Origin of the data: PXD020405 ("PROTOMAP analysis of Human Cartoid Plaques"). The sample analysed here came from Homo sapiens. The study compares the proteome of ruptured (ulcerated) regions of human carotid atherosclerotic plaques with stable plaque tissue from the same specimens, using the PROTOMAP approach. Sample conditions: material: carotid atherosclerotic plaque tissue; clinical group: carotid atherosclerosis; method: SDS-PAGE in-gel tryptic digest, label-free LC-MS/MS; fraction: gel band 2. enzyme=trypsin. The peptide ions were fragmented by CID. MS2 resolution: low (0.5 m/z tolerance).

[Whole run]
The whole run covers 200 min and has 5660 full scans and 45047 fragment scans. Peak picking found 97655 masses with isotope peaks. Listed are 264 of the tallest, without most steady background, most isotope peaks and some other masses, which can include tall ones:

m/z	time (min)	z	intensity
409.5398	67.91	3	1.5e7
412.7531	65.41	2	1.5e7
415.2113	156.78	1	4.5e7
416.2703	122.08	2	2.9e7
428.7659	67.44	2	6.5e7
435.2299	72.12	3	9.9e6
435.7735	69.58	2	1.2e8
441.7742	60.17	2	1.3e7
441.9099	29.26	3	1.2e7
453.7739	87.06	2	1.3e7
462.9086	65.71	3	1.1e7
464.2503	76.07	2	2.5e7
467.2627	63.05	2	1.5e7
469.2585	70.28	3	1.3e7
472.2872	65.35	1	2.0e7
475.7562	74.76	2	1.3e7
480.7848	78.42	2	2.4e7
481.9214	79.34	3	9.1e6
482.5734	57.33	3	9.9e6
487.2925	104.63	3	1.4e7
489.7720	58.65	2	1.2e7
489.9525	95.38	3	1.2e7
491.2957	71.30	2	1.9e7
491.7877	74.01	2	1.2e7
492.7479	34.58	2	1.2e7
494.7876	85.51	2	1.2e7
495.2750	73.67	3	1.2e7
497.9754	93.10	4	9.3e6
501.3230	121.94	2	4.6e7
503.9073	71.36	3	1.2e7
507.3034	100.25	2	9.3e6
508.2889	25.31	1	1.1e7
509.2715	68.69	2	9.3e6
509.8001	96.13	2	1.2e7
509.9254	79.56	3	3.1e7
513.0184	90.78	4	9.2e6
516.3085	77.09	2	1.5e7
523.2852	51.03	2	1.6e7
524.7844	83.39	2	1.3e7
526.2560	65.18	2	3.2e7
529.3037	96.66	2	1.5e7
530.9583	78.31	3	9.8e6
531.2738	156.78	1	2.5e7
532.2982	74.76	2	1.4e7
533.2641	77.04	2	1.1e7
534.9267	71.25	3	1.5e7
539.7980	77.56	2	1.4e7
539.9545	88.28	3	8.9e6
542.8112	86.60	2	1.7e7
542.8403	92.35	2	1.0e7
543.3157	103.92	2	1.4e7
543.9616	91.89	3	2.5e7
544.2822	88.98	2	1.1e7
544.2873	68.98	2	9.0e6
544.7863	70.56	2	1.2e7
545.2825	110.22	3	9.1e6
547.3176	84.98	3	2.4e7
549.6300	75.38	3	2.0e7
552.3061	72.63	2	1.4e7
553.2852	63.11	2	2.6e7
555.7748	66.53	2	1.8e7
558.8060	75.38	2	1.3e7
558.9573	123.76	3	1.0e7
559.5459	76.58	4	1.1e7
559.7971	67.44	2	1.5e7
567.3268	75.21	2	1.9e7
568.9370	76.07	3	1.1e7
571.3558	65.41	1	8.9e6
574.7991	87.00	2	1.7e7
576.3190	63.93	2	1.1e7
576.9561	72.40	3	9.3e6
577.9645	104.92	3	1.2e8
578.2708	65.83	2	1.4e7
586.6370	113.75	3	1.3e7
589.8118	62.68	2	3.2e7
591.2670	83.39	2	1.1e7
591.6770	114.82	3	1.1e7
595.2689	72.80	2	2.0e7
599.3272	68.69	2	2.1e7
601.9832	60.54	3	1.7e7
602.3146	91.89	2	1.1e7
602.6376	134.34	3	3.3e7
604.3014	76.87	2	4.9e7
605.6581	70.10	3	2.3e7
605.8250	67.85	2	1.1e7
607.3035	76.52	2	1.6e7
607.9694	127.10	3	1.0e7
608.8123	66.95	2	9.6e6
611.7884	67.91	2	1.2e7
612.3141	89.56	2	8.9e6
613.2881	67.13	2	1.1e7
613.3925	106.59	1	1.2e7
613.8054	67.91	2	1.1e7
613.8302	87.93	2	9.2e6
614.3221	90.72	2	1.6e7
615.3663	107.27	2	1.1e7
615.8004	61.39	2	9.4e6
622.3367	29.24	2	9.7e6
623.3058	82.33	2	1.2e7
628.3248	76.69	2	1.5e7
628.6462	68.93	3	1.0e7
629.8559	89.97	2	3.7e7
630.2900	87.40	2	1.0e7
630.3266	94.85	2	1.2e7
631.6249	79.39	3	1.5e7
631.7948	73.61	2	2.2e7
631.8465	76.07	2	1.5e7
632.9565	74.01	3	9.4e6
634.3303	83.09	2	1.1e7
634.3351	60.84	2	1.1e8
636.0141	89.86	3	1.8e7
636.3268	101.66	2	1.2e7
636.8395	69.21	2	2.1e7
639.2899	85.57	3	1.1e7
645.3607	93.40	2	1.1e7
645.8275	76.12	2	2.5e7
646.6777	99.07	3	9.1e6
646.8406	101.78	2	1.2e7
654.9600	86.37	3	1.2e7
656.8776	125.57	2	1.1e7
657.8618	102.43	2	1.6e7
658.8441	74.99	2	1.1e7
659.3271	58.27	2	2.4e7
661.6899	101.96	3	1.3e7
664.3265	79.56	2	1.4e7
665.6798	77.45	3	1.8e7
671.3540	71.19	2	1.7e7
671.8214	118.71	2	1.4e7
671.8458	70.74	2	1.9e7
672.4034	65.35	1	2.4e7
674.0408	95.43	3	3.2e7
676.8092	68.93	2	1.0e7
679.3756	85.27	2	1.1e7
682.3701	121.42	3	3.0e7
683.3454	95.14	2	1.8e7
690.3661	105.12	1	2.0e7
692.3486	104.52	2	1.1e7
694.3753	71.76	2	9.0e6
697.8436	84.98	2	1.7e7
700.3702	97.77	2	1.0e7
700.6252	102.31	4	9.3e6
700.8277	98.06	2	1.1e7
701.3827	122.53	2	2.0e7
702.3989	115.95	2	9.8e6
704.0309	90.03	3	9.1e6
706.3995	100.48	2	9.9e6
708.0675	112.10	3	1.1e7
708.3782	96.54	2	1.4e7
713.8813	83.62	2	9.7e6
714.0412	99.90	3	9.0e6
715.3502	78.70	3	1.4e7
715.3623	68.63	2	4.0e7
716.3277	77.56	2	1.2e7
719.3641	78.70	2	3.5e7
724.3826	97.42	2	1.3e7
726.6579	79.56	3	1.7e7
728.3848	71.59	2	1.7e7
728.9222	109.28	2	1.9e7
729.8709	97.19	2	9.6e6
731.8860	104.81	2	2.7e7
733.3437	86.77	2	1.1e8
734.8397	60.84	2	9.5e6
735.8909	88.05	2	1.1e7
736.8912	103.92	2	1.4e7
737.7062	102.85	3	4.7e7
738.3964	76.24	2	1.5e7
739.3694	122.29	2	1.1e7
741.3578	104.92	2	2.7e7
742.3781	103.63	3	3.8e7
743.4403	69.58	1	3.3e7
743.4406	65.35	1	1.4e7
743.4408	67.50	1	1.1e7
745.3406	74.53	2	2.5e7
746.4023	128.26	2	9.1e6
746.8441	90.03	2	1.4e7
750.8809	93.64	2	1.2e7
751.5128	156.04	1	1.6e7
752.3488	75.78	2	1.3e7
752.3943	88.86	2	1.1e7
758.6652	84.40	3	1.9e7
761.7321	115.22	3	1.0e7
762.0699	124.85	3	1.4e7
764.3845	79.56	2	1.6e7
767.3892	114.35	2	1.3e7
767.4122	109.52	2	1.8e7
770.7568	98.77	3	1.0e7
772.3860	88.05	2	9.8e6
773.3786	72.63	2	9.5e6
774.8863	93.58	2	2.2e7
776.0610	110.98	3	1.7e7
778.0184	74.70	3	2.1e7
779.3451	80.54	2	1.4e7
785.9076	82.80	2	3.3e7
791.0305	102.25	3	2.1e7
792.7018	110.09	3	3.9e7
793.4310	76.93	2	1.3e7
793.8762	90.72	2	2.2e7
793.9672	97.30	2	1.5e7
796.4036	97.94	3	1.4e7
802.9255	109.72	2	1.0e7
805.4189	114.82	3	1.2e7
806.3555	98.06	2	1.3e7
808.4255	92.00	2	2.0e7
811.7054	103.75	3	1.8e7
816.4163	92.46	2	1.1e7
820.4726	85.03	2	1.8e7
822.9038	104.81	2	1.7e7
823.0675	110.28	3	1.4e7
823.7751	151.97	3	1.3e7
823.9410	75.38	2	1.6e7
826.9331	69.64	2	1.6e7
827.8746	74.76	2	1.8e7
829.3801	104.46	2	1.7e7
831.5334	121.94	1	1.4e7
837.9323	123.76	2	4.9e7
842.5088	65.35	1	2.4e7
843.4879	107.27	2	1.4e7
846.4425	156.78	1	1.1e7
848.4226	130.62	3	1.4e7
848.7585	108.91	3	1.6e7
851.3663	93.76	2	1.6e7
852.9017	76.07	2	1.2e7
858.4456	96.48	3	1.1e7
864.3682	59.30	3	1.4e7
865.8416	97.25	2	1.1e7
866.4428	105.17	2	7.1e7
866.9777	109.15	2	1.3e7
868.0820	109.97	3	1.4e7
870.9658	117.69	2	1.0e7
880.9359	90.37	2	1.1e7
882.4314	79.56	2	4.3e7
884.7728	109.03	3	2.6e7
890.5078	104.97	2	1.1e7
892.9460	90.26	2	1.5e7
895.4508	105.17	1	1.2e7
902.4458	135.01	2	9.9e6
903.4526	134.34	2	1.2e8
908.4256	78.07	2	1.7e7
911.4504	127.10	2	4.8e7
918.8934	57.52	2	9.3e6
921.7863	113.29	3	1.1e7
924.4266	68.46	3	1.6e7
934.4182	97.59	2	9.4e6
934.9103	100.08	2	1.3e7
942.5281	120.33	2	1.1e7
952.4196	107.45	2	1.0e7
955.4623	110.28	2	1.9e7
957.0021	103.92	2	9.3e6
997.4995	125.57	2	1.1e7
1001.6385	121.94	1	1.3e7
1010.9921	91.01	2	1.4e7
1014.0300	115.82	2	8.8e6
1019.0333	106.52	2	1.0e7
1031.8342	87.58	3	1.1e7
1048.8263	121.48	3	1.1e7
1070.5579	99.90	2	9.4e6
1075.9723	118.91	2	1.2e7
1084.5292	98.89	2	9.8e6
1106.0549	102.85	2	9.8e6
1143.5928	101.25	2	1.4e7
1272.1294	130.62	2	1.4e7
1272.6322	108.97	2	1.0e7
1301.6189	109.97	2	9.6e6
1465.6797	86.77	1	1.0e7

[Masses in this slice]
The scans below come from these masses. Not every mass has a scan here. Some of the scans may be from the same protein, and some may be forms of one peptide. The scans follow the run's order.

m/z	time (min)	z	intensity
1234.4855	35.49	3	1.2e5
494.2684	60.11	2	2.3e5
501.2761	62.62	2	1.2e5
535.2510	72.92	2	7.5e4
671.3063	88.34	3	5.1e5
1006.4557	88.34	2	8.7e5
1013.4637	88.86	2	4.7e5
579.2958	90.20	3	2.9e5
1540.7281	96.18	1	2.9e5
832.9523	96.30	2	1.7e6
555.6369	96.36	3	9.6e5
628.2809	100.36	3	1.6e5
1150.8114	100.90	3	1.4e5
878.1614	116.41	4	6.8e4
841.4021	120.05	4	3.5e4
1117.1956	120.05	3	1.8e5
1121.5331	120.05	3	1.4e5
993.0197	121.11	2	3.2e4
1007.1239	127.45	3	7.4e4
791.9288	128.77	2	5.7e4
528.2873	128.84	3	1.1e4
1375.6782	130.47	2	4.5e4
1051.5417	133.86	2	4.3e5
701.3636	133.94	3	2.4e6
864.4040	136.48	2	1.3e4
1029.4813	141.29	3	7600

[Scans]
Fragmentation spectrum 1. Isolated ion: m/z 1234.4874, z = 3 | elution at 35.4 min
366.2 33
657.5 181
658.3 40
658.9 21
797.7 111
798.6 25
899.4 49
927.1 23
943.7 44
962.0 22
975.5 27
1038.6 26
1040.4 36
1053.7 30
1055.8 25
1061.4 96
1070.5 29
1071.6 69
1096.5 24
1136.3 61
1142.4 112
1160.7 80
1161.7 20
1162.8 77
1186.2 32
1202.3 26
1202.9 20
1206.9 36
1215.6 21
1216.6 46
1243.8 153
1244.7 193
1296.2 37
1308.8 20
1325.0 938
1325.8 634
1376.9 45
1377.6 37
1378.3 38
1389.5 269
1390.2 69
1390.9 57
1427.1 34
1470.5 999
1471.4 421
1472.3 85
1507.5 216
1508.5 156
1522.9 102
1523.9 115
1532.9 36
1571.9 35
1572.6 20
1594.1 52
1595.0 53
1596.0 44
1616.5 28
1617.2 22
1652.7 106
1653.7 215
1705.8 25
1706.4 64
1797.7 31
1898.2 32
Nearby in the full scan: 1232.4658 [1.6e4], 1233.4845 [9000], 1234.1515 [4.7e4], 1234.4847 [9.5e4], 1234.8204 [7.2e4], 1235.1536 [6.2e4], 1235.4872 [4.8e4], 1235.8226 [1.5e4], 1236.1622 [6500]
Marked peaks: none
Putative peptide: no peptide assigned

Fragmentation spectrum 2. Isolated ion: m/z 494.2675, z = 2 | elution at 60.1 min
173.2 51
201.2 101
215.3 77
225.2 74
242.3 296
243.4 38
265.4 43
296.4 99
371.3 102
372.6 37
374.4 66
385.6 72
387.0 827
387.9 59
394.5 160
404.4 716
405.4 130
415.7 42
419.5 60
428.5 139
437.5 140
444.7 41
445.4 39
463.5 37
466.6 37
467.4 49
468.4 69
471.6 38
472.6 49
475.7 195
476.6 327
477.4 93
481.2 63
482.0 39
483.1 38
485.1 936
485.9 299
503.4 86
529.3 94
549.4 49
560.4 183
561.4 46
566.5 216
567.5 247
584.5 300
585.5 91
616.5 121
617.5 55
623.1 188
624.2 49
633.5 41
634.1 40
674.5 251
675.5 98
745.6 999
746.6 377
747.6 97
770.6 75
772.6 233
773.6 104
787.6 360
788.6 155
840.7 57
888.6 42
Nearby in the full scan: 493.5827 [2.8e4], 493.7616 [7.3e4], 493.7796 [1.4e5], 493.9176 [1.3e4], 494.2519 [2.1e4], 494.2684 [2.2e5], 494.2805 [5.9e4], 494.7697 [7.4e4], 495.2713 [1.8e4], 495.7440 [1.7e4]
Marked peaks: 404.4 (y3) | 503.4 (y4) | 560.4 (y5) | 674.5 (y6) | 787.6 (y7) | 394.5 (y7²⁺) | 888.6 (y8) | 201.2 (b2) | 428.5 (b4) | 584.5 (b6) | 770.6 (y7-NH3) | 296.4 (b3-H2O) | 467.4 (b5-H2O) | 468.4 (b5-NH3) | 566.5 (b6-H2O) | 567.5 (b6-NH3) | 173.2 (a2) | 485.1 (precursor-H2O²⁺) | 405.4 (y3 iso1) | 561.4 (y5 iso1) | 585.5 (b6 iso1) | 675.5 (y6 iso1) | 788.6 (y7 iso1)
Putative peptide: VTLNGVPC[+57.0215]K (confidence 0.99)
Source protein: Plexin-B2 (PLXNB2, O15031)

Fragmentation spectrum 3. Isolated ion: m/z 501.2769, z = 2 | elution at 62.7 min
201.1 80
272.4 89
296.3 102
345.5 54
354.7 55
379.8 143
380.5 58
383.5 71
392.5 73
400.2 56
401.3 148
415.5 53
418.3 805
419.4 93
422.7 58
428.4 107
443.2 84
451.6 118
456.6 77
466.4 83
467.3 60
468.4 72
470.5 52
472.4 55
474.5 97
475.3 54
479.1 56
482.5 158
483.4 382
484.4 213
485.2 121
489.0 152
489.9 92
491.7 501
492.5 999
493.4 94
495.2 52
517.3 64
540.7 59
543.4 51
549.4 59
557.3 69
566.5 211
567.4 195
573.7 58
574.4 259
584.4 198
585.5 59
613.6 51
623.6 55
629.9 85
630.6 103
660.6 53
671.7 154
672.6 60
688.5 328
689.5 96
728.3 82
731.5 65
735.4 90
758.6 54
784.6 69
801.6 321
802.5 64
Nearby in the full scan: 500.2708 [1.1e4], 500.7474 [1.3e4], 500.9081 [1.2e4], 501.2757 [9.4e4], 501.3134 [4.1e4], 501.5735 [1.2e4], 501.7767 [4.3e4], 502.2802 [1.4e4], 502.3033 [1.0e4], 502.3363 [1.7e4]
Against scan 2, the neutral mass is about 14.02 Da heavier. Shared peaks include that scan's b4 and b6. Shifted by that mass: that scan's y3 to 418.3, y4 to 517.3, y5 to 574.4, y6 to 688.5, y7 to 801.6.
Marked peaks: 418.3 (y3) | 517.3 (y4) | 574.4 (y5) | 688.5 (y6) | 801.6 (y7) | 428.4 (b4) | 584.4 (b6) | 557.3 (y5-NH3) | 296.3 (b3-H2O) | 468.4 (b5-NH3) | 566.5 (b6-H2O) | 401.3 (y3-NH3 or y7²⁺) | 492.5 (precursor-H2O²⁺) | 419.4 (y3 iso1) | 585.5 (b6 iso1) | 689.5 (y6 iso1) | 802.5 (y7 iso1)
Putative peptide: VTLNGVPC[+71.0371]K (confidence 0.70); else something else (confidence 0.30)
Source protein: Plexin-B2 (PLXNB2, O15031), if the peptide is right

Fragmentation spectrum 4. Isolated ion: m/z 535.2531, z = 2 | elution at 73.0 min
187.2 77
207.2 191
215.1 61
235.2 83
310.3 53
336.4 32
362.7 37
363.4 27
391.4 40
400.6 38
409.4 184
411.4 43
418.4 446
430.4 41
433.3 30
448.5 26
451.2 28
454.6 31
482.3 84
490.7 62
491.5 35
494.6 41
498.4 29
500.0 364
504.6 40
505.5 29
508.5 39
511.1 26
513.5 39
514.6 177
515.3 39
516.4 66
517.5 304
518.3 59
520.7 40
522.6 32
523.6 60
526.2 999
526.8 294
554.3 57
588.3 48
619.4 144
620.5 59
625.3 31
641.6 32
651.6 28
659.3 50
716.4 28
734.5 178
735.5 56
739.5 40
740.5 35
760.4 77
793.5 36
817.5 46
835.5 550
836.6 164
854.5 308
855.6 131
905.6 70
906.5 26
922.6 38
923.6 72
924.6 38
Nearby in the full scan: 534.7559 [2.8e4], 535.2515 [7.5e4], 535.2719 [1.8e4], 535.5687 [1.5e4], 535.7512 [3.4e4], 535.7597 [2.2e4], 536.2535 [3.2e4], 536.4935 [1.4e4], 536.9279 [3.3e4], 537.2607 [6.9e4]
Marked peaks: 411.4 (y3) | 482.3 (y4) | 619.4 (y5) | 734.5 (y6) | 835.5 (y7) | 418.4 (y7²⁺) | 500.0 (y8²⁺) | 235.2 (b2) | 451.2 (b4) | 588.3 (b5) | 659.3 (b6) | 760.4 (b7) | 923.6 (b8) | 716.4 (y6-H2O) | 817.5 (y7-H2O) | 409.4 (y7-H2O²⁺) | 433.3 (b4-H2O) | 207.2 (a2) | 526.2 (precursor-H2O²⁺) | 620.5 (y5 iso1) | 735.5 (y6 iso1) | 836.6 (y7 iso1) | 924.6 (b8 iso1)
Putative peptide: AYTDHATYK (confidence 0.99)
Source protein: Plexin-B2 (PLXNB2, O15031)

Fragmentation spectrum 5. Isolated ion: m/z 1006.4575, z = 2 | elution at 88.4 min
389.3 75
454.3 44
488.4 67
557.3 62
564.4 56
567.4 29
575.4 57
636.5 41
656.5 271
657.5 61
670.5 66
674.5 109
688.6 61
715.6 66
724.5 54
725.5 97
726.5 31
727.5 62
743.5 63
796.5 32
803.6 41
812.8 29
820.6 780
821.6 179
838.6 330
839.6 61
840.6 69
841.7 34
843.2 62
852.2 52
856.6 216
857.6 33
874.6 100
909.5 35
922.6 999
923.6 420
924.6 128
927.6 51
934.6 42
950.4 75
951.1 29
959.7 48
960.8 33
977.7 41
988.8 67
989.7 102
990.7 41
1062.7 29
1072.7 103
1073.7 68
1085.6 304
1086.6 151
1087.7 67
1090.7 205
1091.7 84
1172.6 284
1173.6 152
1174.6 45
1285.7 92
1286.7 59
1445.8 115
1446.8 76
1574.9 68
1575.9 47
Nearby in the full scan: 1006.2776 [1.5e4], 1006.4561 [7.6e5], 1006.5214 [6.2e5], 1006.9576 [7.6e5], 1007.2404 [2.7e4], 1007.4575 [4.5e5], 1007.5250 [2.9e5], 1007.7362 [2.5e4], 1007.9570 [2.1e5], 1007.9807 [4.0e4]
Marked peaks: 564.4 (y4) | 724.5 (y5) | 922.6 (y7) | 1085.6 (y8) | 1172.6 (y9) | 1285.7 (y10) | 1445.8 (y11) | 1574.9 (y12) | 567.4 (b5) | 727.5 (b6) | 840.6 (b7) | 927.6 (b8) | 1090.7 (b9) | 909.5 (b8-H2O) | 1072.7 (b9-H2O) | 1062.7 (a9) | 841.7 (b7 iso1) | 923.6 (y7 iso1) | 1086.6 (y8 iso1) | 1091.7 (b9 iso1) | 1173.6 (y9 iso1) | 1286.7 (y10 iso1) | 1446.8 (y11 iso1) | 1575.9 (y12 iso1)
Putative peptide: LPVQEC[+57.0215]LSYPTC[+57.0215]TQC[+57.0215]R (confidence 0.99)
Source protein: Plexin-B2 (PLXNB2, O15031)

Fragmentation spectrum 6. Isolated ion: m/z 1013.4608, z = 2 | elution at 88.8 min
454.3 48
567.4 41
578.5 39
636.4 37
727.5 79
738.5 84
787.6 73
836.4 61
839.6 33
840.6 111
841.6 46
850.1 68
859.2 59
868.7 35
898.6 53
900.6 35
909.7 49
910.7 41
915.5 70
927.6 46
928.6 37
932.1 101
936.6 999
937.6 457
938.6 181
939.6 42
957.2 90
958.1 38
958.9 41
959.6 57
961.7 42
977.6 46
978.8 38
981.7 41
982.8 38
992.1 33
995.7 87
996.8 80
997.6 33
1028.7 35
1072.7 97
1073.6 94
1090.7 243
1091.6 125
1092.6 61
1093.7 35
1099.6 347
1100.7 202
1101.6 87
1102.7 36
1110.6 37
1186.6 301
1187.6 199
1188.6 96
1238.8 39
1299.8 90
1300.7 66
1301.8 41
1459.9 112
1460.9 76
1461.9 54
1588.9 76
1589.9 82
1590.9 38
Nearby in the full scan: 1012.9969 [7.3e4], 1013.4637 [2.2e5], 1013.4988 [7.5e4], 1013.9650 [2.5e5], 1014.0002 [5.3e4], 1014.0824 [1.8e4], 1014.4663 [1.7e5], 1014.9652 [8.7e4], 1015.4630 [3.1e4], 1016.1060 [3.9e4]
Against scan 5, the neutral mass is about 14.01 Da heavier. Shared peaks include that scan's b5, b6, b7, b8 and b9. Moved by the same mass: that scan's y5 to 738.5, y7 to 936.6, y8 to 1099.6, y9 to 1186.6, y10 to 1299.8.
Marked peaks: 738.5 (y5) | 839.6 (y6) | 936.6 (y7) | 1099.6 (y8) | 1186.6 (y9) | 1299.8 (y10) | 1459.9 (y11) | 1588.9 (y12) | 957.2 (y15²⁺) | 567.4 (b5) | 727.5 (b6) | 840.6 (b7) | 927.6 (b8) | 1090.7 (b9) | 909.7 (b8-H2O) | 1072.7 (b9-H2O) | 841.6 (b7 iso1) | 937.6 (y7 iso1) | 1091.6 (b9 iso1) | 1100.7 (y8 iso1) | 1300.7 (y10 iso1) | 1460.9 (y11 iso1) | 1589.9 (y12 iso1)
Putative peptide: LPVQEC[+57.0215]LSYPTC[+71.0371]TQC[+57.0215]R (confidence 0.70); else something else (confidence 0.30)
Source protein: Plexin-B2 (PLXNB2, O15031), if the peptide is right

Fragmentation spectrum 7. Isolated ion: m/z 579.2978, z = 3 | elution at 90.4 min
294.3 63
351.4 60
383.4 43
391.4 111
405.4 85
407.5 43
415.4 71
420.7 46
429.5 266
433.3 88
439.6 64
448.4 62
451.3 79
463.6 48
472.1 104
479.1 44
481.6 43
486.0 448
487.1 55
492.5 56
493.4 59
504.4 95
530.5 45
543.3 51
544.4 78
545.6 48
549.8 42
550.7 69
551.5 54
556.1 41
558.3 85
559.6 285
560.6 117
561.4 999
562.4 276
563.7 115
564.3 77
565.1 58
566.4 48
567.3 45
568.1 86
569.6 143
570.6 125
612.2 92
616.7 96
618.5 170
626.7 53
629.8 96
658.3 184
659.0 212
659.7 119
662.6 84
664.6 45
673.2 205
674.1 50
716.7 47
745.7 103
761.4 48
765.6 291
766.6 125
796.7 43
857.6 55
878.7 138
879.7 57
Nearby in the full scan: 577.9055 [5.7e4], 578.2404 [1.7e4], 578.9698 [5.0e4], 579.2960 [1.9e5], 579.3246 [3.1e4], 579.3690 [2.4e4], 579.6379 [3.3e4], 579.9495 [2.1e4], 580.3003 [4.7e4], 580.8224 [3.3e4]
Marked peaks: 391.4 (y3) | 504.4 (y4) | 618.5 (y5) | 765.6 (y6) | 878.7 (y7) | 745.7 (b7) | 486.0 (b9²⁺) | 766.6 (y6 iso1) | 879.7 (y7 iso1)
Putative peptide: SKHGGN[+0.9840]YLLFNLSER (confidence 0.90)
Source protein: Tensin-1 (TNS1, Q9HBL0)

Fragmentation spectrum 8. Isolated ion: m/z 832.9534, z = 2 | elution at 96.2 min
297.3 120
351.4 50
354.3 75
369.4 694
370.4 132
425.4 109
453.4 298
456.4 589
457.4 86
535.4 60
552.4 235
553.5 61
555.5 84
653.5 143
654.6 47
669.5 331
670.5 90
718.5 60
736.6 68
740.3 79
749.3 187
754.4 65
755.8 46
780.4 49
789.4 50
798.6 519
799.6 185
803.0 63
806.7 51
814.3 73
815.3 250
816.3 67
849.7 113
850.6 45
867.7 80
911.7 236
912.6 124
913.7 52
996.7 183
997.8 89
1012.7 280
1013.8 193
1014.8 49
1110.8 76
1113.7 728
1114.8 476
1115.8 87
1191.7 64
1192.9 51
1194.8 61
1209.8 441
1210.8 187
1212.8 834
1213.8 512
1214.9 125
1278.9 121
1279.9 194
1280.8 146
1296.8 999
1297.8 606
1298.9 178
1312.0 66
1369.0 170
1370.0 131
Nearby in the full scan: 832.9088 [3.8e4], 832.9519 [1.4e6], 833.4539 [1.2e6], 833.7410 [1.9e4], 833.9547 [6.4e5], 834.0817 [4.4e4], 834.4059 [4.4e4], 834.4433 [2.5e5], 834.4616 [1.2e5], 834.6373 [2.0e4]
Marked peaks: 369.4 (y3) | 456.4 (y4) | 555.5 (y5) | 669.5 (y6) | 798.6 (y7) | 911.7 (y8) | 1012.7 (y9) | 1113.7 (y10) | 1212.8 (y11) | 1312.0 (y12) | 1369.0 (y13) | 749.3 (y14²⁺) | 297.3 (b3) | 354.3 (b4) | 453.4 (b5) | 552.4 (b6) | 653.5 (b7) | 754.4 (b8) | 867.7 (b9) | 996.7 (b10) | 1110.8 (b11) | 1209.8 (b12) | 1296.8 (b13) | 351.4 (y3-H2O) | 1194.8 (y11-H2O) | 535.4 (b6-NH3) | 736.6 (b8-H2O) | 849.7 (b9-H2O) | 1191.7 (b12-H2O) | 425.4 (a5) | 370.4 (y3 iso1) | 457.4 (y4 iso1) | 553.5 (b6 iso1) | 654.6 (b7 iso1) | 670.5 (y6 iso1) | 799.6 (y7 iso1) | 912.6 (y8 iso1) | 997.8 (b10 iso1) | 1013.8 (y9 iso1) | 1114.8 (y10 iso1) | 1210.8 (b12 iso1) | 1213.8 (y11 iso1) | 1297.8 (b13 iso1) | 1370.0 (y13 iso1)
Putative peptide: PAQGVVTTLENVSPPR (confidence 0.90)
Source protein: Fibronectin (FN1, P02751)

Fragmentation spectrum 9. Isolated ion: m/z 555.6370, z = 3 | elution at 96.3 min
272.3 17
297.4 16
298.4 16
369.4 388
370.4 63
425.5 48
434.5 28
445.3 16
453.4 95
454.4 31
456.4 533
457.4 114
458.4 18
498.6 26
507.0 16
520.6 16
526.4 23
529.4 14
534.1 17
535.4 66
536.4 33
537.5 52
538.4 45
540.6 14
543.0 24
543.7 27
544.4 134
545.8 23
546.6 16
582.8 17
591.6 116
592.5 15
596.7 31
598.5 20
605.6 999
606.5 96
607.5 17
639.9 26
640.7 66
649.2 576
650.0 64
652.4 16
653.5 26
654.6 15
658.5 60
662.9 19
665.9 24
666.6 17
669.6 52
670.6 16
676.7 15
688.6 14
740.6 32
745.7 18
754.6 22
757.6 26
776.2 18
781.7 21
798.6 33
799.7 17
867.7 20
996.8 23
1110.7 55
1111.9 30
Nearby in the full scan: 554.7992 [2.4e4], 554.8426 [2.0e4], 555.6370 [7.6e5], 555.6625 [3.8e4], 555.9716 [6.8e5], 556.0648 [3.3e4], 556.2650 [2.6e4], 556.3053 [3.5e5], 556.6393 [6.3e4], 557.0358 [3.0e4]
Same neutral mass as scan 8, at another charge and at about the same time. Shared peaks include that scan's b8, b9, b10, b11, y3, y4, y6 and y7.
Marked peaks: 369.4 (y3) | 456.4 (y4) | 669.6 (y6) | 798.6 (y7) | 453.4 (b5) | 653.5 (b7) | 754.6 (b8) | 867.7 (b9) | 434.5 (b9²⁺) | 996.8 (b10) | 1110.7 (b11) | 605.6 (b12²⁺) | 649.2 (b13²⁺) | 537.5 (y5-H2O) | 535.4 (b6-NH3) | 370.4 (y3 iso1) | 454.4 (b5 iso1) | 457.4 (y4 iso1) | 670.6 (y6 iso1) | 799.7 (y7 iso1) | 1111.9 (b11 iso1)
Putative peptide: PAQGVVTTLENVSPPR (confidence 0.90); else RDPEGAQILQERPR (confidence 0.05)
Source protein: Fibronectin (FN1, P02751)

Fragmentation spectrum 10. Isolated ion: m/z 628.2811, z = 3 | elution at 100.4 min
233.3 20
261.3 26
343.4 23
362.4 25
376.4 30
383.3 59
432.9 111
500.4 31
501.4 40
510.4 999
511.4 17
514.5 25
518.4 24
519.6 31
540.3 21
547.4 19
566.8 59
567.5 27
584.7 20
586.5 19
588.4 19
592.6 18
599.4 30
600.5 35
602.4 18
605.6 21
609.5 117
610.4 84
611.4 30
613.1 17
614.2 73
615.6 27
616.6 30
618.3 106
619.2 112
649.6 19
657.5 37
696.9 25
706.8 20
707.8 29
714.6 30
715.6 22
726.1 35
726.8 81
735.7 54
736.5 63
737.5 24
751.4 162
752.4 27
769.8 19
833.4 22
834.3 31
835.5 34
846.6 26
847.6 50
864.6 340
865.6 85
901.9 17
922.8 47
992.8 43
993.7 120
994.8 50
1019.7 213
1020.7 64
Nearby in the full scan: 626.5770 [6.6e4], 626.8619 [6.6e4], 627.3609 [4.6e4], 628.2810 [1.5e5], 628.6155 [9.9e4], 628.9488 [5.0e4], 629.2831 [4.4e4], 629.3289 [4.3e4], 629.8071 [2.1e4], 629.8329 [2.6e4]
Marked peaks: none
Putative peptide: no reliable match

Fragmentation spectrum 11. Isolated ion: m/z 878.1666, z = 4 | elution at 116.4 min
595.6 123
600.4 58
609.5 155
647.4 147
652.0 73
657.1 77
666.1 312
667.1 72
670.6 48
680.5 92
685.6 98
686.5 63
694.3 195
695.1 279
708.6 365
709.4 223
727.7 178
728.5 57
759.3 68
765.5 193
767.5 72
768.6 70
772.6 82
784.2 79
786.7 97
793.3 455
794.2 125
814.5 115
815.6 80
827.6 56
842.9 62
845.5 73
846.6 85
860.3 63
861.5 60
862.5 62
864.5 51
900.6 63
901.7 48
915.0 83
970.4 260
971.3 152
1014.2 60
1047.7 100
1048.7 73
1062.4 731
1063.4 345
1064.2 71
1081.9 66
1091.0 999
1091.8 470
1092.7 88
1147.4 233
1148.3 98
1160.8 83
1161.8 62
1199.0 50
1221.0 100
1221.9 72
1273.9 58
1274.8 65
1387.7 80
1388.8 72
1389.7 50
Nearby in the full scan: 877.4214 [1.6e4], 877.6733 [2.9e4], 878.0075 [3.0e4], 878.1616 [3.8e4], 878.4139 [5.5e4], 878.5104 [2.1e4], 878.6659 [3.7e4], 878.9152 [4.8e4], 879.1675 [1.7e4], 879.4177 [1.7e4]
Marked peaks: 970.4 (y17²⁺) | 647.4 (y17³⁺) | 1062.4 (y19²⁺) | 708.6 (y19³⁺) | 1091.0 (y20²⁺) | 727.7 (y20³⁺) | 1147.4 (y21²⁺) | 1221.0 (y22²⁺) | 609.5 (b10²⁺) | 666.1 (b11²⁺) | 1387.7 (b12) | 694.3 (b12²⁺) | 786.7 (b14²⁺) | 1388.8 (b12 iso1)
Putative peptide: AHME[+14.0157]DSC[+57.0215]PQFLGPSPLVIPMNHETDVNFQGK (confidence 0.20); else AHMED[+14.0157]SC[+57.0215]PQFLGPSPLVIPMNHETDVNFQGK (confidence 0.15); else something else (confidence 0.65)
Source protein: Plexin-B2 (PLXNB2, O15031), if the peptide is right

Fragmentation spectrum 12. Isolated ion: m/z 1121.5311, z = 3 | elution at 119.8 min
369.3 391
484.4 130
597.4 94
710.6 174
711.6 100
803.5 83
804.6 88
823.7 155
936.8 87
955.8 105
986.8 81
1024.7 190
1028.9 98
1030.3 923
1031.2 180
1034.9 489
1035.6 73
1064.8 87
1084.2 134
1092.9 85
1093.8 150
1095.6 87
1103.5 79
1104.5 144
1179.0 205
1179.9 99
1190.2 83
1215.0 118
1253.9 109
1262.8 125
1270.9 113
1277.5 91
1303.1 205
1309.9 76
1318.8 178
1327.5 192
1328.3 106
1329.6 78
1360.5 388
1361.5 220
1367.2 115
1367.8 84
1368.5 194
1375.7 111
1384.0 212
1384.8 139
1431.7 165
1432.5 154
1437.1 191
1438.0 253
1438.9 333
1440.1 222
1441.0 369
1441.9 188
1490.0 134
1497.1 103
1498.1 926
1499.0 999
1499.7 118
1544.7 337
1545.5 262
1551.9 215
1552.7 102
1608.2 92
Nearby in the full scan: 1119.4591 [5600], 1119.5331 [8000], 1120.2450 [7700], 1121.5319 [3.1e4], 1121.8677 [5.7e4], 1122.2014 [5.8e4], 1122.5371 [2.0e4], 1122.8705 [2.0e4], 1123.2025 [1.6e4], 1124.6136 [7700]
Marked peaks: 369.3 (y3) | 484.4 (y4) | 597.4 (y5) | 710.6 (y6) | 823.7 (y7) | 936.8 (y8) | 1064.8 (y9) | 1179.0 (y10) | 1608.2 (y14) | 1103.5 (y19²⁺) | 1190.2 (y20²⁺) | 986.8 (b17²⁺) | 1270.9 (b22²⁺) | 1327.5 (b23²⁺) | 1384.0 (b24²⁺) | 1498.1 (b26²⁺) | 1084.2 (b19-H2O²⁺) | 1034.9 (y18²⁺ or y27³⁺) | 711.6 (y6 iso1) | 1179.9 (y10 iso1)
Putative peptide: C[+57.0215]TPPIEASQC[+71.0371]HEAEMTDNVNQLLLLDPPR (confidence 0.80); else something else (confidence 0.20)
Source protein: Plexin-B2 (PLXNB2, O15031), if the peptide is right

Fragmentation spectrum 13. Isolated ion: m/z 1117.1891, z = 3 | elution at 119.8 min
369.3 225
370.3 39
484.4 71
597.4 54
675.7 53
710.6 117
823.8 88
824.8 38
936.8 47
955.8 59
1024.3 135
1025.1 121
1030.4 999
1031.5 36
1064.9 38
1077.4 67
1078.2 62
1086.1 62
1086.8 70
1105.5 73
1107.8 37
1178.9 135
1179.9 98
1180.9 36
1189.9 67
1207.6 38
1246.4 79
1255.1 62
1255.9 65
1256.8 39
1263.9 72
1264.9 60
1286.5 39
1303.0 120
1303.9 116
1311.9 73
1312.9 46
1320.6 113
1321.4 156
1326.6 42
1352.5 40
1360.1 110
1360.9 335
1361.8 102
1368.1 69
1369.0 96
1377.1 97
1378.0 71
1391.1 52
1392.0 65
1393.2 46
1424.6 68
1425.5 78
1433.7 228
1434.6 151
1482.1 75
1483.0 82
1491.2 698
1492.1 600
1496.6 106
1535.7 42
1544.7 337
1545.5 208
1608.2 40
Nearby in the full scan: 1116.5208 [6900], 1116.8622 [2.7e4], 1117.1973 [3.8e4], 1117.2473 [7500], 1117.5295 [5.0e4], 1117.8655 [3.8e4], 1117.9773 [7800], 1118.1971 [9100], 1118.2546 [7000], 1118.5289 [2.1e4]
Marked peaks: 369.3 (y3) | 484.4 (y4) | 597.4 (y5) | 710.6 (y6) | 823.8 (y7) | 936.8 (y8) | 1064.9 (y9) | 1178.9 (y10) | 1392.0 (y12) | 1608.2 (y14) | 1496.6 (y26²⁺) | 1544.7 (y27²⁺) | 1030.4 (y27³⁺) | 1086.8 (b19²⁺) | 1207.6 (b21²⁺) | 1320.6 (b23²⁺) | 1377.1 (b24²⁺) | 1433.7 (b25²⁺) | 1491.2 (b26²⁺) | 1311.9 (b23-H2O²⁺) | 370.3 (y3 iso1) | 824.8 (y7 iso1) | 1179.9 (y10 iso1) | 1393.2 (y12 iso1)
Putative peptide: C[+57.0215]TPPIEASQ[+0.9840]C[+57.0215]HEAEMTDNVNQLLLLDPPR (confidence 0.35); else C[+57.0215]TPPIEASQC[+57.0215]HEAEMTDN[+0.9840]VNQLLLLDPPR (confidence 0.30); else C[+57.0215]TPPIEASQC[+57.0215]HEAEMTDNVN[+0.9840]QLLLLDPPR (confidence 0.20)
Source protein: Plexin-B2 (PLXNB2, O15031)

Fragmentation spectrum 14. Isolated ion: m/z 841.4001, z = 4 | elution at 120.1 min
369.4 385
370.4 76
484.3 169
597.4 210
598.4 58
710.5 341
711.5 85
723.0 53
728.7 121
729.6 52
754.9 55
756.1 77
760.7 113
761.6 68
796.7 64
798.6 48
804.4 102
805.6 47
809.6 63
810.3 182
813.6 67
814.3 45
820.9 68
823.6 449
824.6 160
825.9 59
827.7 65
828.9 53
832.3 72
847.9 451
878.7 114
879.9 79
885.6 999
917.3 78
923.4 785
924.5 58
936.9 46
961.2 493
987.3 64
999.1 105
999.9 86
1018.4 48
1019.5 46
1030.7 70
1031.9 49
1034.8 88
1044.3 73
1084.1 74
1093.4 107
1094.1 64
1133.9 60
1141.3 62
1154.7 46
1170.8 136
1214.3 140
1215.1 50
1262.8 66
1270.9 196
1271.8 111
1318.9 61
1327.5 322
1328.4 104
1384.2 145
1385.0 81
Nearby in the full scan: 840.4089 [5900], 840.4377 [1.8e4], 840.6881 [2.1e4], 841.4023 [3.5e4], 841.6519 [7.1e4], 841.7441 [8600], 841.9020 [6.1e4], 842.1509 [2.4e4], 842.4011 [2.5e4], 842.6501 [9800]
Marked peaks: 369.4 (y3) | 484.3 (y4) | 597.4 (y5) | 710.5 (y6) | 823.6 (y7) | 878.7 (b15²⁺) | 1093.4 (b19²⁺) | 1214.3 (b21²⁺) | 1270.9 (b22²⁺) | 1327.5 (b23²⁺) | 961.2 (y17-H2O²⁺) | 1094.1 (y19-H2O²⁺) | 1084.1 (b19-H2O²⁺) | 1034.8 (y18²⁺ or y27³⁺) | 370.4 (y3 iso1) | 598.4 (y5 iso1) | 711.5 (y6 iso1) | 824.6 (y7 iso1)
Putative peptide: C[+57.0215]TPPIEASQC[+71.0371]HEAEMTDNVNQLLLLDPPR (confidence 0.30); else something else (confidence 0.70)
Source protein: Plexin-B2 (PLXNB2, O15031), if the peptide is right

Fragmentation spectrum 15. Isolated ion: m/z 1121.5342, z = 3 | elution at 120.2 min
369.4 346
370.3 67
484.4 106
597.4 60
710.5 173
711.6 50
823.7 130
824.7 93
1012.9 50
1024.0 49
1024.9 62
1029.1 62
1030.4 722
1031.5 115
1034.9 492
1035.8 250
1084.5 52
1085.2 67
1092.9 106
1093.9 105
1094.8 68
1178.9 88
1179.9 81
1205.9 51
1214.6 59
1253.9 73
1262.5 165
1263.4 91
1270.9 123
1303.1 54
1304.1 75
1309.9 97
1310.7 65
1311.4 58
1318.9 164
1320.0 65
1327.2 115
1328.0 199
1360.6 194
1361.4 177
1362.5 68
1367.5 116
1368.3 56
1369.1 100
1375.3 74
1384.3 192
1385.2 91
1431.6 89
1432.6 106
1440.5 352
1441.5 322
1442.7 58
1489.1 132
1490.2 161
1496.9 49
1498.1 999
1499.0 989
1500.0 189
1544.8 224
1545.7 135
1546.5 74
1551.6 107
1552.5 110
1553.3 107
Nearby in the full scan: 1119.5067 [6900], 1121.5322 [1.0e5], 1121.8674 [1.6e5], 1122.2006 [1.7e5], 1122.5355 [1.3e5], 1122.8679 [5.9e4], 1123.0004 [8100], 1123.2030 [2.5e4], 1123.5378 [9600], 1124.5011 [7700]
Marked peaks: 369.4 (y3) | 484.4 (y4) | 597.4 (y5) | 710.5 (y6) | 823.7 (y7) | 1178.9 (y10) | 1551.6 (y27²⁺) | 1092.9 (b19²⁺) | 1270.9 (b22²⁺) | 1327.2 (b23²⁺) | 1440.5 (b25²⁺) | 1498.1 (b26²⁺) | 1034.9 (y18²⁺ or y27³⁺) | 370.3 (y3 iso1) | 711.6 (y6 iso1) | 1179.9 (y10 iso1)
Putative peptide: C[+57.0215]TPPIEASQC[+71.0371]HEAEMTDNVNQLLLLDPPR (confidence 0.25); else something else (confidence 0.75)
Source protein: Plexin-B2 (PLXNB2, O15031), if the peptide is right

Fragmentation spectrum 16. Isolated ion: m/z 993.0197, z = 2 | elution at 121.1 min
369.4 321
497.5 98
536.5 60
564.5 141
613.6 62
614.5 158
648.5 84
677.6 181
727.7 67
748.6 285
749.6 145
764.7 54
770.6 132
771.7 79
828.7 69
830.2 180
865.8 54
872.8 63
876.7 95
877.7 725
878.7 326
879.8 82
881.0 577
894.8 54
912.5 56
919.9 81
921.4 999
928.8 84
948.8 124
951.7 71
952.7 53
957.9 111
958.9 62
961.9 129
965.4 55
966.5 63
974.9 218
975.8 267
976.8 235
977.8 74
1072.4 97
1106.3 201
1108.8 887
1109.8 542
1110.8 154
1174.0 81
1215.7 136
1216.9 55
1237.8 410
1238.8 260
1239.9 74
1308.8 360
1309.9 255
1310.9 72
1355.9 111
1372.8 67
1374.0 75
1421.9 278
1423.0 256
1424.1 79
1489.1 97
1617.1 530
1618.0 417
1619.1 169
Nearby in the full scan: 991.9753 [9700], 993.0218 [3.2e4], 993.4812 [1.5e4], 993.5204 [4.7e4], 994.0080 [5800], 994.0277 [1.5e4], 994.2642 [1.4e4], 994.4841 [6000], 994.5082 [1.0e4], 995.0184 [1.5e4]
Marked peaks: 369.4 (y3) | 497.5 (y4) | 770.6 (y6) | 1108.8 (y9) | 1237.8 (y10) | 1308.8 (y11) | 1421.9 (y12) | 919.9 (y16²⁺) | 564.5 (b5) | 677.6 (b6) | 748.6 (b7) | 877.7 (b8) | 1215.7 (b11) | 1489.1 (b13) | 1617.1 (b14) | 536.5 (a5) | 749.6 (b7 iso1) | 771.7 (y6 iso1) | 878.7 (b8 iso1) | 1109.8 (y9 iso1) | 1216.9 (b11 iso1) | 1238.8 (y10 iso1) | 1309.9 (y11 iso1) | 1423.0 (y12 iso1) | 1618.0 (b14 iso1)
Putative peptide: FAM[+15.9949]VVIAEPLQSWQPPR (confidence 0.99)
Source protein: Plexin-B2 (PLXNB2, O15031)

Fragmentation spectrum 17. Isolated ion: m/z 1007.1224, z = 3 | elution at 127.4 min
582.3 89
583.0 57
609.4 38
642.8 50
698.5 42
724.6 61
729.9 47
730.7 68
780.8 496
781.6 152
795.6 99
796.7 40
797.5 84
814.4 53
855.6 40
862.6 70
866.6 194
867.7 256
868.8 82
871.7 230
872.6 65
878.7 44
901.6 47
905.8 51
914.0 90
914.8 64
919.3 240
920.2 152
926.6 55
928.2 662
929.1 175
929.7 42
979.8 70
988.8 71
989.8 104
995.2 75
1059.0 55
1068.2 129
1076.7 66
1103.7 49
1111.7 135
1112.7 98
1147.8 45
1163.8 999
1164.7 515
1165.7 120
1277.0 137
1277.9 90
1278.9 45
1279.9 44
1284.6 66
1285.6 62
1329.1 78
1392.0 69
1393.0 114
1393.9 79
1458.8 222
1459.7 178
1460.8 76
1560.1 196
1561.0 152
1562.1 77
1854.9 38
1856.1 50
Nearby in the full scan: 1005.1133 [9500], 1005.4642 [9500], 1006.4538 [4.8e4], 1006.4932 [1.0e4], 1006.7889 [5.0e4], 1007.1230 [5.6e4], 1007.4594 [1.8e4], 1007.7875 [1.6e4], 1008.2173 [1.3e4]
Marked peaks: 609.4 (y4) | 1059.0 (y16²⁺) | 795.6 (y19-H2O³⁺) | 1277.0 (b21-H2O²⁺)
Putative peptide: C[+57.0215]RGN[+0.9840]ETALRFC[+57.0215]PARPWGQHDC[+57.0215]HHR (confidence 0.35); else C[+57.0215]RGNETALRFC[+57.0215]PARPWGQHDC[+57.0215]HHR with an M+1 precursor (confidence 0.10); else YGLLANTEDPTEMASLDSDEETVFESR (confidence 0.05); else something else (confidence 0.50)
Source protein: Soluble scavenger receptor cysteine-rich domain-containing protein SSC5D (SSC5D, A1L4H1), if the peptide is right

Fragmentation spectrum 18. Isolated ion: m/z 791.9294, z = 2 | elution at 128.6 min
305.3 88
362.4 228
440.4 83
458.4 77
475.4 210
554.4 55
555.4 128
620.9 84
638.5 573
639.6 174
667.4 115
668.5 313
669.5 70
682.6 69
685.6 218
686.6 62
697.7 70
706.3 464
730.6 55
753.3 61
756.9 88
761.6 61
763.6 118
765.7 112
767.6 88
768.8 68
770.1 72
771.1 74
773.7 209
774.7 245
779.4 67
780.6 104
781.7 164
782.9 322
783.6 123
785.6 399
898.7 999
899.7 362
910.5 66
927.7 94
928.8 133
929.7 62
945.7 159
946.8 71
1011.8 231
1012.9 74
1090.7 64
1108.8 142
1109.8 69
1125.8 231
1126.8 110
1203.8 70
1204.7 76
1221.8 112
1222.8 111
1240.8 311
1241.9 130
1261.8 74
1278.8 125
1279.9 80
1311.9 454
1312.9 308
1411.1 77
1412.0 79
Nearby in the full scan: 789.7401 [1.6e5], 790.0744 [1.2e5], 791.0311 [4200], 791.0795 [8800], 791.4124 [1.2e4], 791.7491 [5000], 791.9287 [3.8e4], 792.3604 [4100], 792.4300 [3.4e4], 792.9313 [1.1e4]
Marked peaks: 305.3 (y3) | 362.4 (y4) | 475.4 (y5) | 638.5 (y6) | 785.6 (y7) | 898.7 (y8) | 1011.8 (y9) | 1125.8 (y10) | 1240.8 (y11) | 1311.9 (y12) | 1411.1 (y13) | 706.3 (y13²⁺) | 685.6 (b7) | 945.7 (b9) | 1108.8 (b10) | 1221.8 (b11) | 1278.8 (b12) | 767.6 (y7-H2O) | 440.4 (b5-H2O) | 554.4 (b6-H2O) | 555.4 (b6-NH3) | 667.4 (b7-H2O) | 668.5 (b7-NH3) | 780.6 (b8-H2O) | 781.7 (b8-NH3) | 927.7 (b9-H2O) | 1090.7 (b10-H2O) | 1203.8 (b11-H2O) | 1204.7 (b11-NH3) | 1261.8 (b12-NH3) | 782.9 (precursor-H2O²⁺) | 639.6 (y6 iso1) | 669.5 (b7-NH3 iso1) | 686.6 (b7 iso1) | 899.7 (y8 iso1) | 946.8 (b9 iso1) | 1012.9 (y9 iso1) | 1109.8 (b10 iso1) | 1126.8 (y10 iso1) | 1241.9 (y11 iso1) | 1279.9 (b12 iso1) | 1312.9 (y12 iso1) | 1412.0 (y13 iso1)
Putative peptide: TAVADNLLFYLGSAK (confidence 0.99)
Source protein: Laminin subunit alpha-2 (LAMA2, P24043)

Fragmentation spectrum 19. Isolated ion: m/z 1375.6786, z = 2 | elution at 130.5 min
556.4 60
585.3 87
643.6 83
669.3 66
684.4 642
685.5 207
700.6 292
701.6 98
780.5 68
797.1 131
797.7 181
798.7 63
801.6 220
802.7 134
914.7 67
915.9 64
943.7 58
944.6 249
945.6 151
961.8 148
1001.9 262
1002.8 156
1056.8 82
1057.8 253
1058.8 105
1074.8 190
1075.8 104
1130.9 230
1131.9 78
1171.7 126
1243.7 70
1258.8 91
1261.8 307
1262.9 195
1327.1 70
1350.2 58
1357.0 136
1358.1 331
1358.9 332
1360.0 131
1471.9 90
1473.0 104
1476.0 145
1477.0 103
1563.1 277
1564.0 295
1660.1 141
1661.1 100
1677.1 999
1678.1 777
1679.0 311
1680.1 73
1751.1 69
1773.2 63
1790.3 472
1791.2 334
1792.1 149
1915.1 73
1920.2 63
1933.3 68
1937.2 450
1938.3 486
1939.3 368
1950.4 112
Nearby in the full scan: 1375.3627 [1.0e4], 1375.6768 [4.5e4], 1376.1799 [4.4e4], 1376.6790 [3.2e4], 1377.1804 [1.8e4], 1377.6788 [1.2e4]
Marked peaks: none
Putative peptide: no confident match

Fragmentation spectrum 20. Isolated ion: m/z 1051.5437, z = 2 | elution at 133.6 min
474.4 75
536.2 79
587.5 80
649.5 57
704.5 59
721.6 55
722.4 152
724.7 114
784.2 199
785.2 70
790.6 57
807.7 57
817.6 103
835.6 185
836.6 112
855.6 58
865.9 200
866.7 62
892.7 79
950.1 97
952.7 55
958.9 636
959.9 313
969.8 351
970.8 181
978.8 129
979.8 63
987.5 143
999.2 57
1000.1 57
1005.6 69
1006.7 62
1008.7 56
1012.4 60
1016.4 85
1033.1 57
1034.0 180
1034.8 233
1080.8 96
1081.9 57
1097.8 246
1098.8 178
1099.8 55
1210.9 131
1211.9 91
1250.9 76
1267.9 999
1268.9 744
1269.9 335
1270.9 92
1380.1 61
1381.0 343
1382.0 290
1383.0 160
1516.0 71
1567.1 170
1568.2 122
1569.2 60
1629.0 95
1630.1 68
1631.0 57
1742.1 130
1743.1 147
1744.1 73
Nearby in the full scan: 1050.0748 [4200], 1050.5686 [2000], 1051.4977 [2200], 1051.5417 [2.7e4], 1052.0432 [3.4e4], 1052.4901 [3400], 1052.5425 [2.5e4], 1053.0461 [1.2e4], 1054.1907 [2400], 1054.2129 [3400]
Marked peaks: 474.4 (y4) | 587.5 (y5) | 724.7 (y6) | 855.6 (y7) | 969.8 (y8) | 1097.8 (y9) | 1210.9 (y10) | 1267.9 (y11) | 1381.0 (y12) | 1567.1 (y13) | 784.2 (y13²⁺) | 865.9 (y14²⁺) | 958.9 (y16²⁺) | 1016.4 (y17²⁺) | 722.4 (b6) | 835.6 (b7) | 892.7 (b8) | 1005.6 (b9) | 1629.0 (b14) | 1742.1 (b15) | 978.8 (b17²⁺) | 952.7 (y8-NH3) | 1080.8 (y9-NH3) | 1250.9 (y11-NH3) | 704.5 (b6-H2O) | 817.6 (b7-H2O) | 987.5 (b9-H2O) | 807.7 (a7) | 836.6 (b7 iso1) | 970.8 (y8 iso1) | 1081.9 (y9-NH3 iso1) | 1098.8 (y9 iso1) | 1211.9 (y10 iso1) | 1268.9 (y11 iso1) | 1382.0 (y12 iso1) | 1568.2 (y13 iso1) | 1630.1 (b14 iso1) | 1743.1 (b15 iso1)
Putative peptide: ADGEYWLGLQNMHLLTLK (confidence 0.99)
Source protein: Microfibril-associated glycoprotein 4 (MFAP4, P55083)

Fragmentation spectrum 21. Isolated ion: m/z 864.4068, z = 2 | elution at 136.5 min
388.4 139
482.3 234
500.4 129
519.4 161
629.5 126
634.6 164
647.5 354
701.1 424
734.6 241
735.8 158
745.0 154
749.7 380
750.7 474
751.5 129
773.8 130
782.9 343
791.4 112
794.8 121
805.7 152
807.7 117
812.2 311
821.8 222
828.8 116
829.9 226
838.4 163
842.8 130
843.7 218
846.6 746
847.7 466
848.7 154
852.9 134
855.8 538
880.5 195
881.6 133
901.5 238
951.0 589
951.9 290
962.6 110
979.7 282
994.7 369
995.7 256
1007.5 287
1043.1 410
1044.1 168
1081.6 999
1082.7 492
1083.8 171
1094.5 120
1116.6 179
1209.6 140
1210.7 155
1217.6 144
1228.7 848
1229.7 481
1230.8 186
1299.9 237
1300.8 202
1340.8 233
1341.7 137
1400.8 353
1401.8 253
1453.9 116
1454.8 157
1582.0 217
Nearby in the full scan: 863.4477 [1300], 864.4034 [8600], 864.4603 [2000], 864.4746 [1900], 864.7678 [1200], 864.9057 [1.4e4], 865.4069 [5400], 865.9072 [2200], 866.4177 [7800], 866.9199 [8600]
Marked peaks: 388.4 (y3) | 519.4 (y4) | 634.6 (y5) | 749.7 (y6) | 880.5 (y7) | 994.7 (y8) | 1081.6 (y9) | 1228.7 (y10) | 1299.9 (y11) | 1400.8 (y12) | 701.1 (y12²⁺) | 750.7 (y13²⁺) | 500.4 (b5) | 647.5 (b6) | 734.6 (b7) | 979.7 (b9) | 1094.5 (b10) | 1209.6 (b11) | 1340.8 (b12) | 1453.9 (b13) | 1210.7 (y10-H2O) | 629.5 (b6-H2O) | 962.6 (b9-NH3) | 855.8 (precursor-H2O²⁺) | 881.6 (y7 iso1) | 995.7 (y8 iso1) | 1082.7 (y9 iso1) | 1229.7 (y10 iso1) | 1300.8 (y11 iso1) | 1341.7 (b12 iso1) | 1401.8 (y12 iso1)
Putative peptide: N[+0.9840]LVTAFSNMDDMLQK (confidence 0.90)
Source protein: Collagen alpha-1(XV) chain (COL15A1, P39059)

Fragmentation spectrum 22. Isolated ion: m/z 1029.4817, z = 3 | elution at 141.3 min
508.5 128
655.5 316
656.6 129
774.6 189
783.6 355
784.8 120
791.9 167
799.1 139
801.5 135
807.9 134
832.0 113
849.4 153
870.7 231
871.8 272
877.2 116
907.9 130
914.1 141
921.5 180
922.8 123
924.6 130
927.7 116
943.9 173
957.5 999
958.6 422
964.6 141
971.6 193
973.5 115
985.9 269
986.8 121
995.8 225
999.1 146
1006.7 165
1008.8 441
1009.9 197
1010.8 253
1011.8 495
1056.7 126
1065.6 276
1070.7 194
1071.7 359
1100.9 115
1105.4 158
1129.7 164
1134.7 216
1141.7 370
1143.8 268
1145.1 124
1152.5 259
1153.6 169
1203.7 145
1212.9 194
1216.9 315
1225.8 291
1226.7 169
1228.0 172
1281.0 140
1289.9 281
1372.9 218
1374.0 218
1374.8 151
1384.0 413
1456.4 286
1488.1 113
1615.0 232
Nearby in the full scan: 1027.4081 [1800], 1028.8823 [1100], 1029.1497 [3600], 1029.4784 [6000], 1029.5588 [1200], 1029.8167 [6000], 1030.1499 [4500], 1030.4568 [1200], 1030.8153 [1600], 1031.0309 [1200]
Marked peaks: 508.5 (y3) | 655.5 (y4) | 783.6 (y6) | 870.7 (y7) | 957.5 (y8) | 1070.7 (y9) | 1141.7 (y10) | 1212.9 (y11) | 1372.9 (y12) | 1225.8 (b10) | 1008.8 (b17²⁺) | 1065.6 (b18²⁺) | 1216.9 (b22²⁺) | 964.6 (b16-H2O²⁺) | 1056.7 (b18-H2O²⁺) | 1143.8 (b20-H2O²⁺) | 656.6 (y4 iso1) | 784.8 (y6 iso1) | 958.6 (y8 iso1) | 1226.7 (b10 iso1) | 1374.0 (y12 iso1)
Putative peptide: FSTFDRDQDLFVQN[+0.9840]C[+57.0215]AALSSGAFWFR (confidence 0.35); else FSTFDRDQ[+0.9840]DLFVQNC[+57.0215]AALSSGAFWFR (confidence 0.30); else FSTFDR[+0.9840]DQDLFVQNC[+57.0215]AALSSGAFWFR (confidence 0.15); else something else (confidence 0.20)
Source protein: Microfibril-associated glycoprotein 4 (MFAP4, P55083), if the peptide is right

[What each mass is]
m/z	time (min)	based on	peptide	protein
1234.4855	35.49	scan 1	not assigned	-
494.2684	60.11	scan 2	VTLNGVPC[+57.0215]K	PLXNB2
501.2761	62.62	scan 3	VTLNGVPC[+71.0371]K (uncertain)	PLXNB2, if the peptide is right
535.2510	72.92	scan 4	AYTDHATYK	PLXNB2
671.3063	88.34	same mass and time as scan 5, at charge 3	LPVQEC[+57.0215]LSYPTC[+57.0215]TQC[+57.0215]R	PLXNB2
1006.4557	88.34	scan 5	LPVQEC[+57.0215]LSYPTC[+57.0215]TQC[+57.0215]R	PLXNB2
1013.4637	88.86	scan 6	LPVQEC[+57.0215]LSYPTC[+71.0371]TQC[+57.0215]R (uncertain)	PLXNB2, if the peptide is right
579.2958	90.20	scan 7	SKHGGN[+0.9840]YLLFNLSER	TNS1
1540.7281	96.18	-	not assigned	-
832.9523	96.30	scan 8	PAQGVVTTLENVSPPR	FN1
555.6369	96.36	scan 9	PAQGVVTTLENVSPPR	FN1
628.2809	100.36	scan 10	not assigned	-
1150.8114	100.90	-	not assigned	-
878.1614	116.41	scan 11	AHME[+14.0157]DSC[+57.0215]PQFLGPSPLVIPMNHETDVNFQGK (only a guess)	PLXNB2, if the peptide is right
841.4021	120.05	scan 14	C[+57.0215]TPPIEASQC[+71.0371]HEAEMTDNVNQLLLLDPPR (only a guess)	PLXNB2, if the peptide is right
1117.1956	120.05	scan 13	C[+57.0215]TPPIEASQ[+0.9840]C[+57.0215]HEAEMTDNVNQLLLLDPPR (site uncertain)	PLXNB2
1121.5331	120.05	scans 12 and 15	C[+57.0215]TPPIEASQC[+71.0371]HEAEMTDNVNQLLLLDPPR (uncertain)	PLXNB2, if the peptide is right
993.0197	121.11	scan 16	FAM[+15.9949]VVIAEPLQSWQPPR	PLXNB2
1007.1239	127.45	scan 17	C[+57.0215]RGN[+0.9840]ETALRFC[+57.0215]PARPWGQHDC[+57.0215]HHR (only a guess)	SSC5D, if the peptide is right
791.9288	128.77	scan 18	TAVADNLLFYLGSAK	LAMA2
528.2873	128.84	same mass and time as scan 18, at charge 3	TAVADNLLFYLGSAK	LAMA2
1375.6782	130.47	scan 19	not assigned	-
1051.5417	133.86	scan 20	ADGEYWLGLQNMHLLTLK	MFAP4
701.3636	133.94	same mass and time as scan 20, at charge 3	ADGEYWLGLQNMHLLTLK	MFAP4
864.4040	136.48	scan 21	N[+0.9840]LVTAFSNMDDMLQK	COL15A1
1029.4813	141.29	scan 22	FSTFDRDQDLFVQN[+0.9840]C[+57.0215]AALSSGAFWFR (only a guess)	MFAP4, if the peptide is right

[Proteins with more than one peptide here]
- Scans 2, 4, 5, 13 and 16: 5 peptides of Plexin-B2 (PLXNB2, O15031). These scans cover residues 78-106, 199-207, 464-479, 930-938 and 1014-1030 of its 1838 residues. Scans 3, 6, 11, 12, 14 and 15 may belong here too.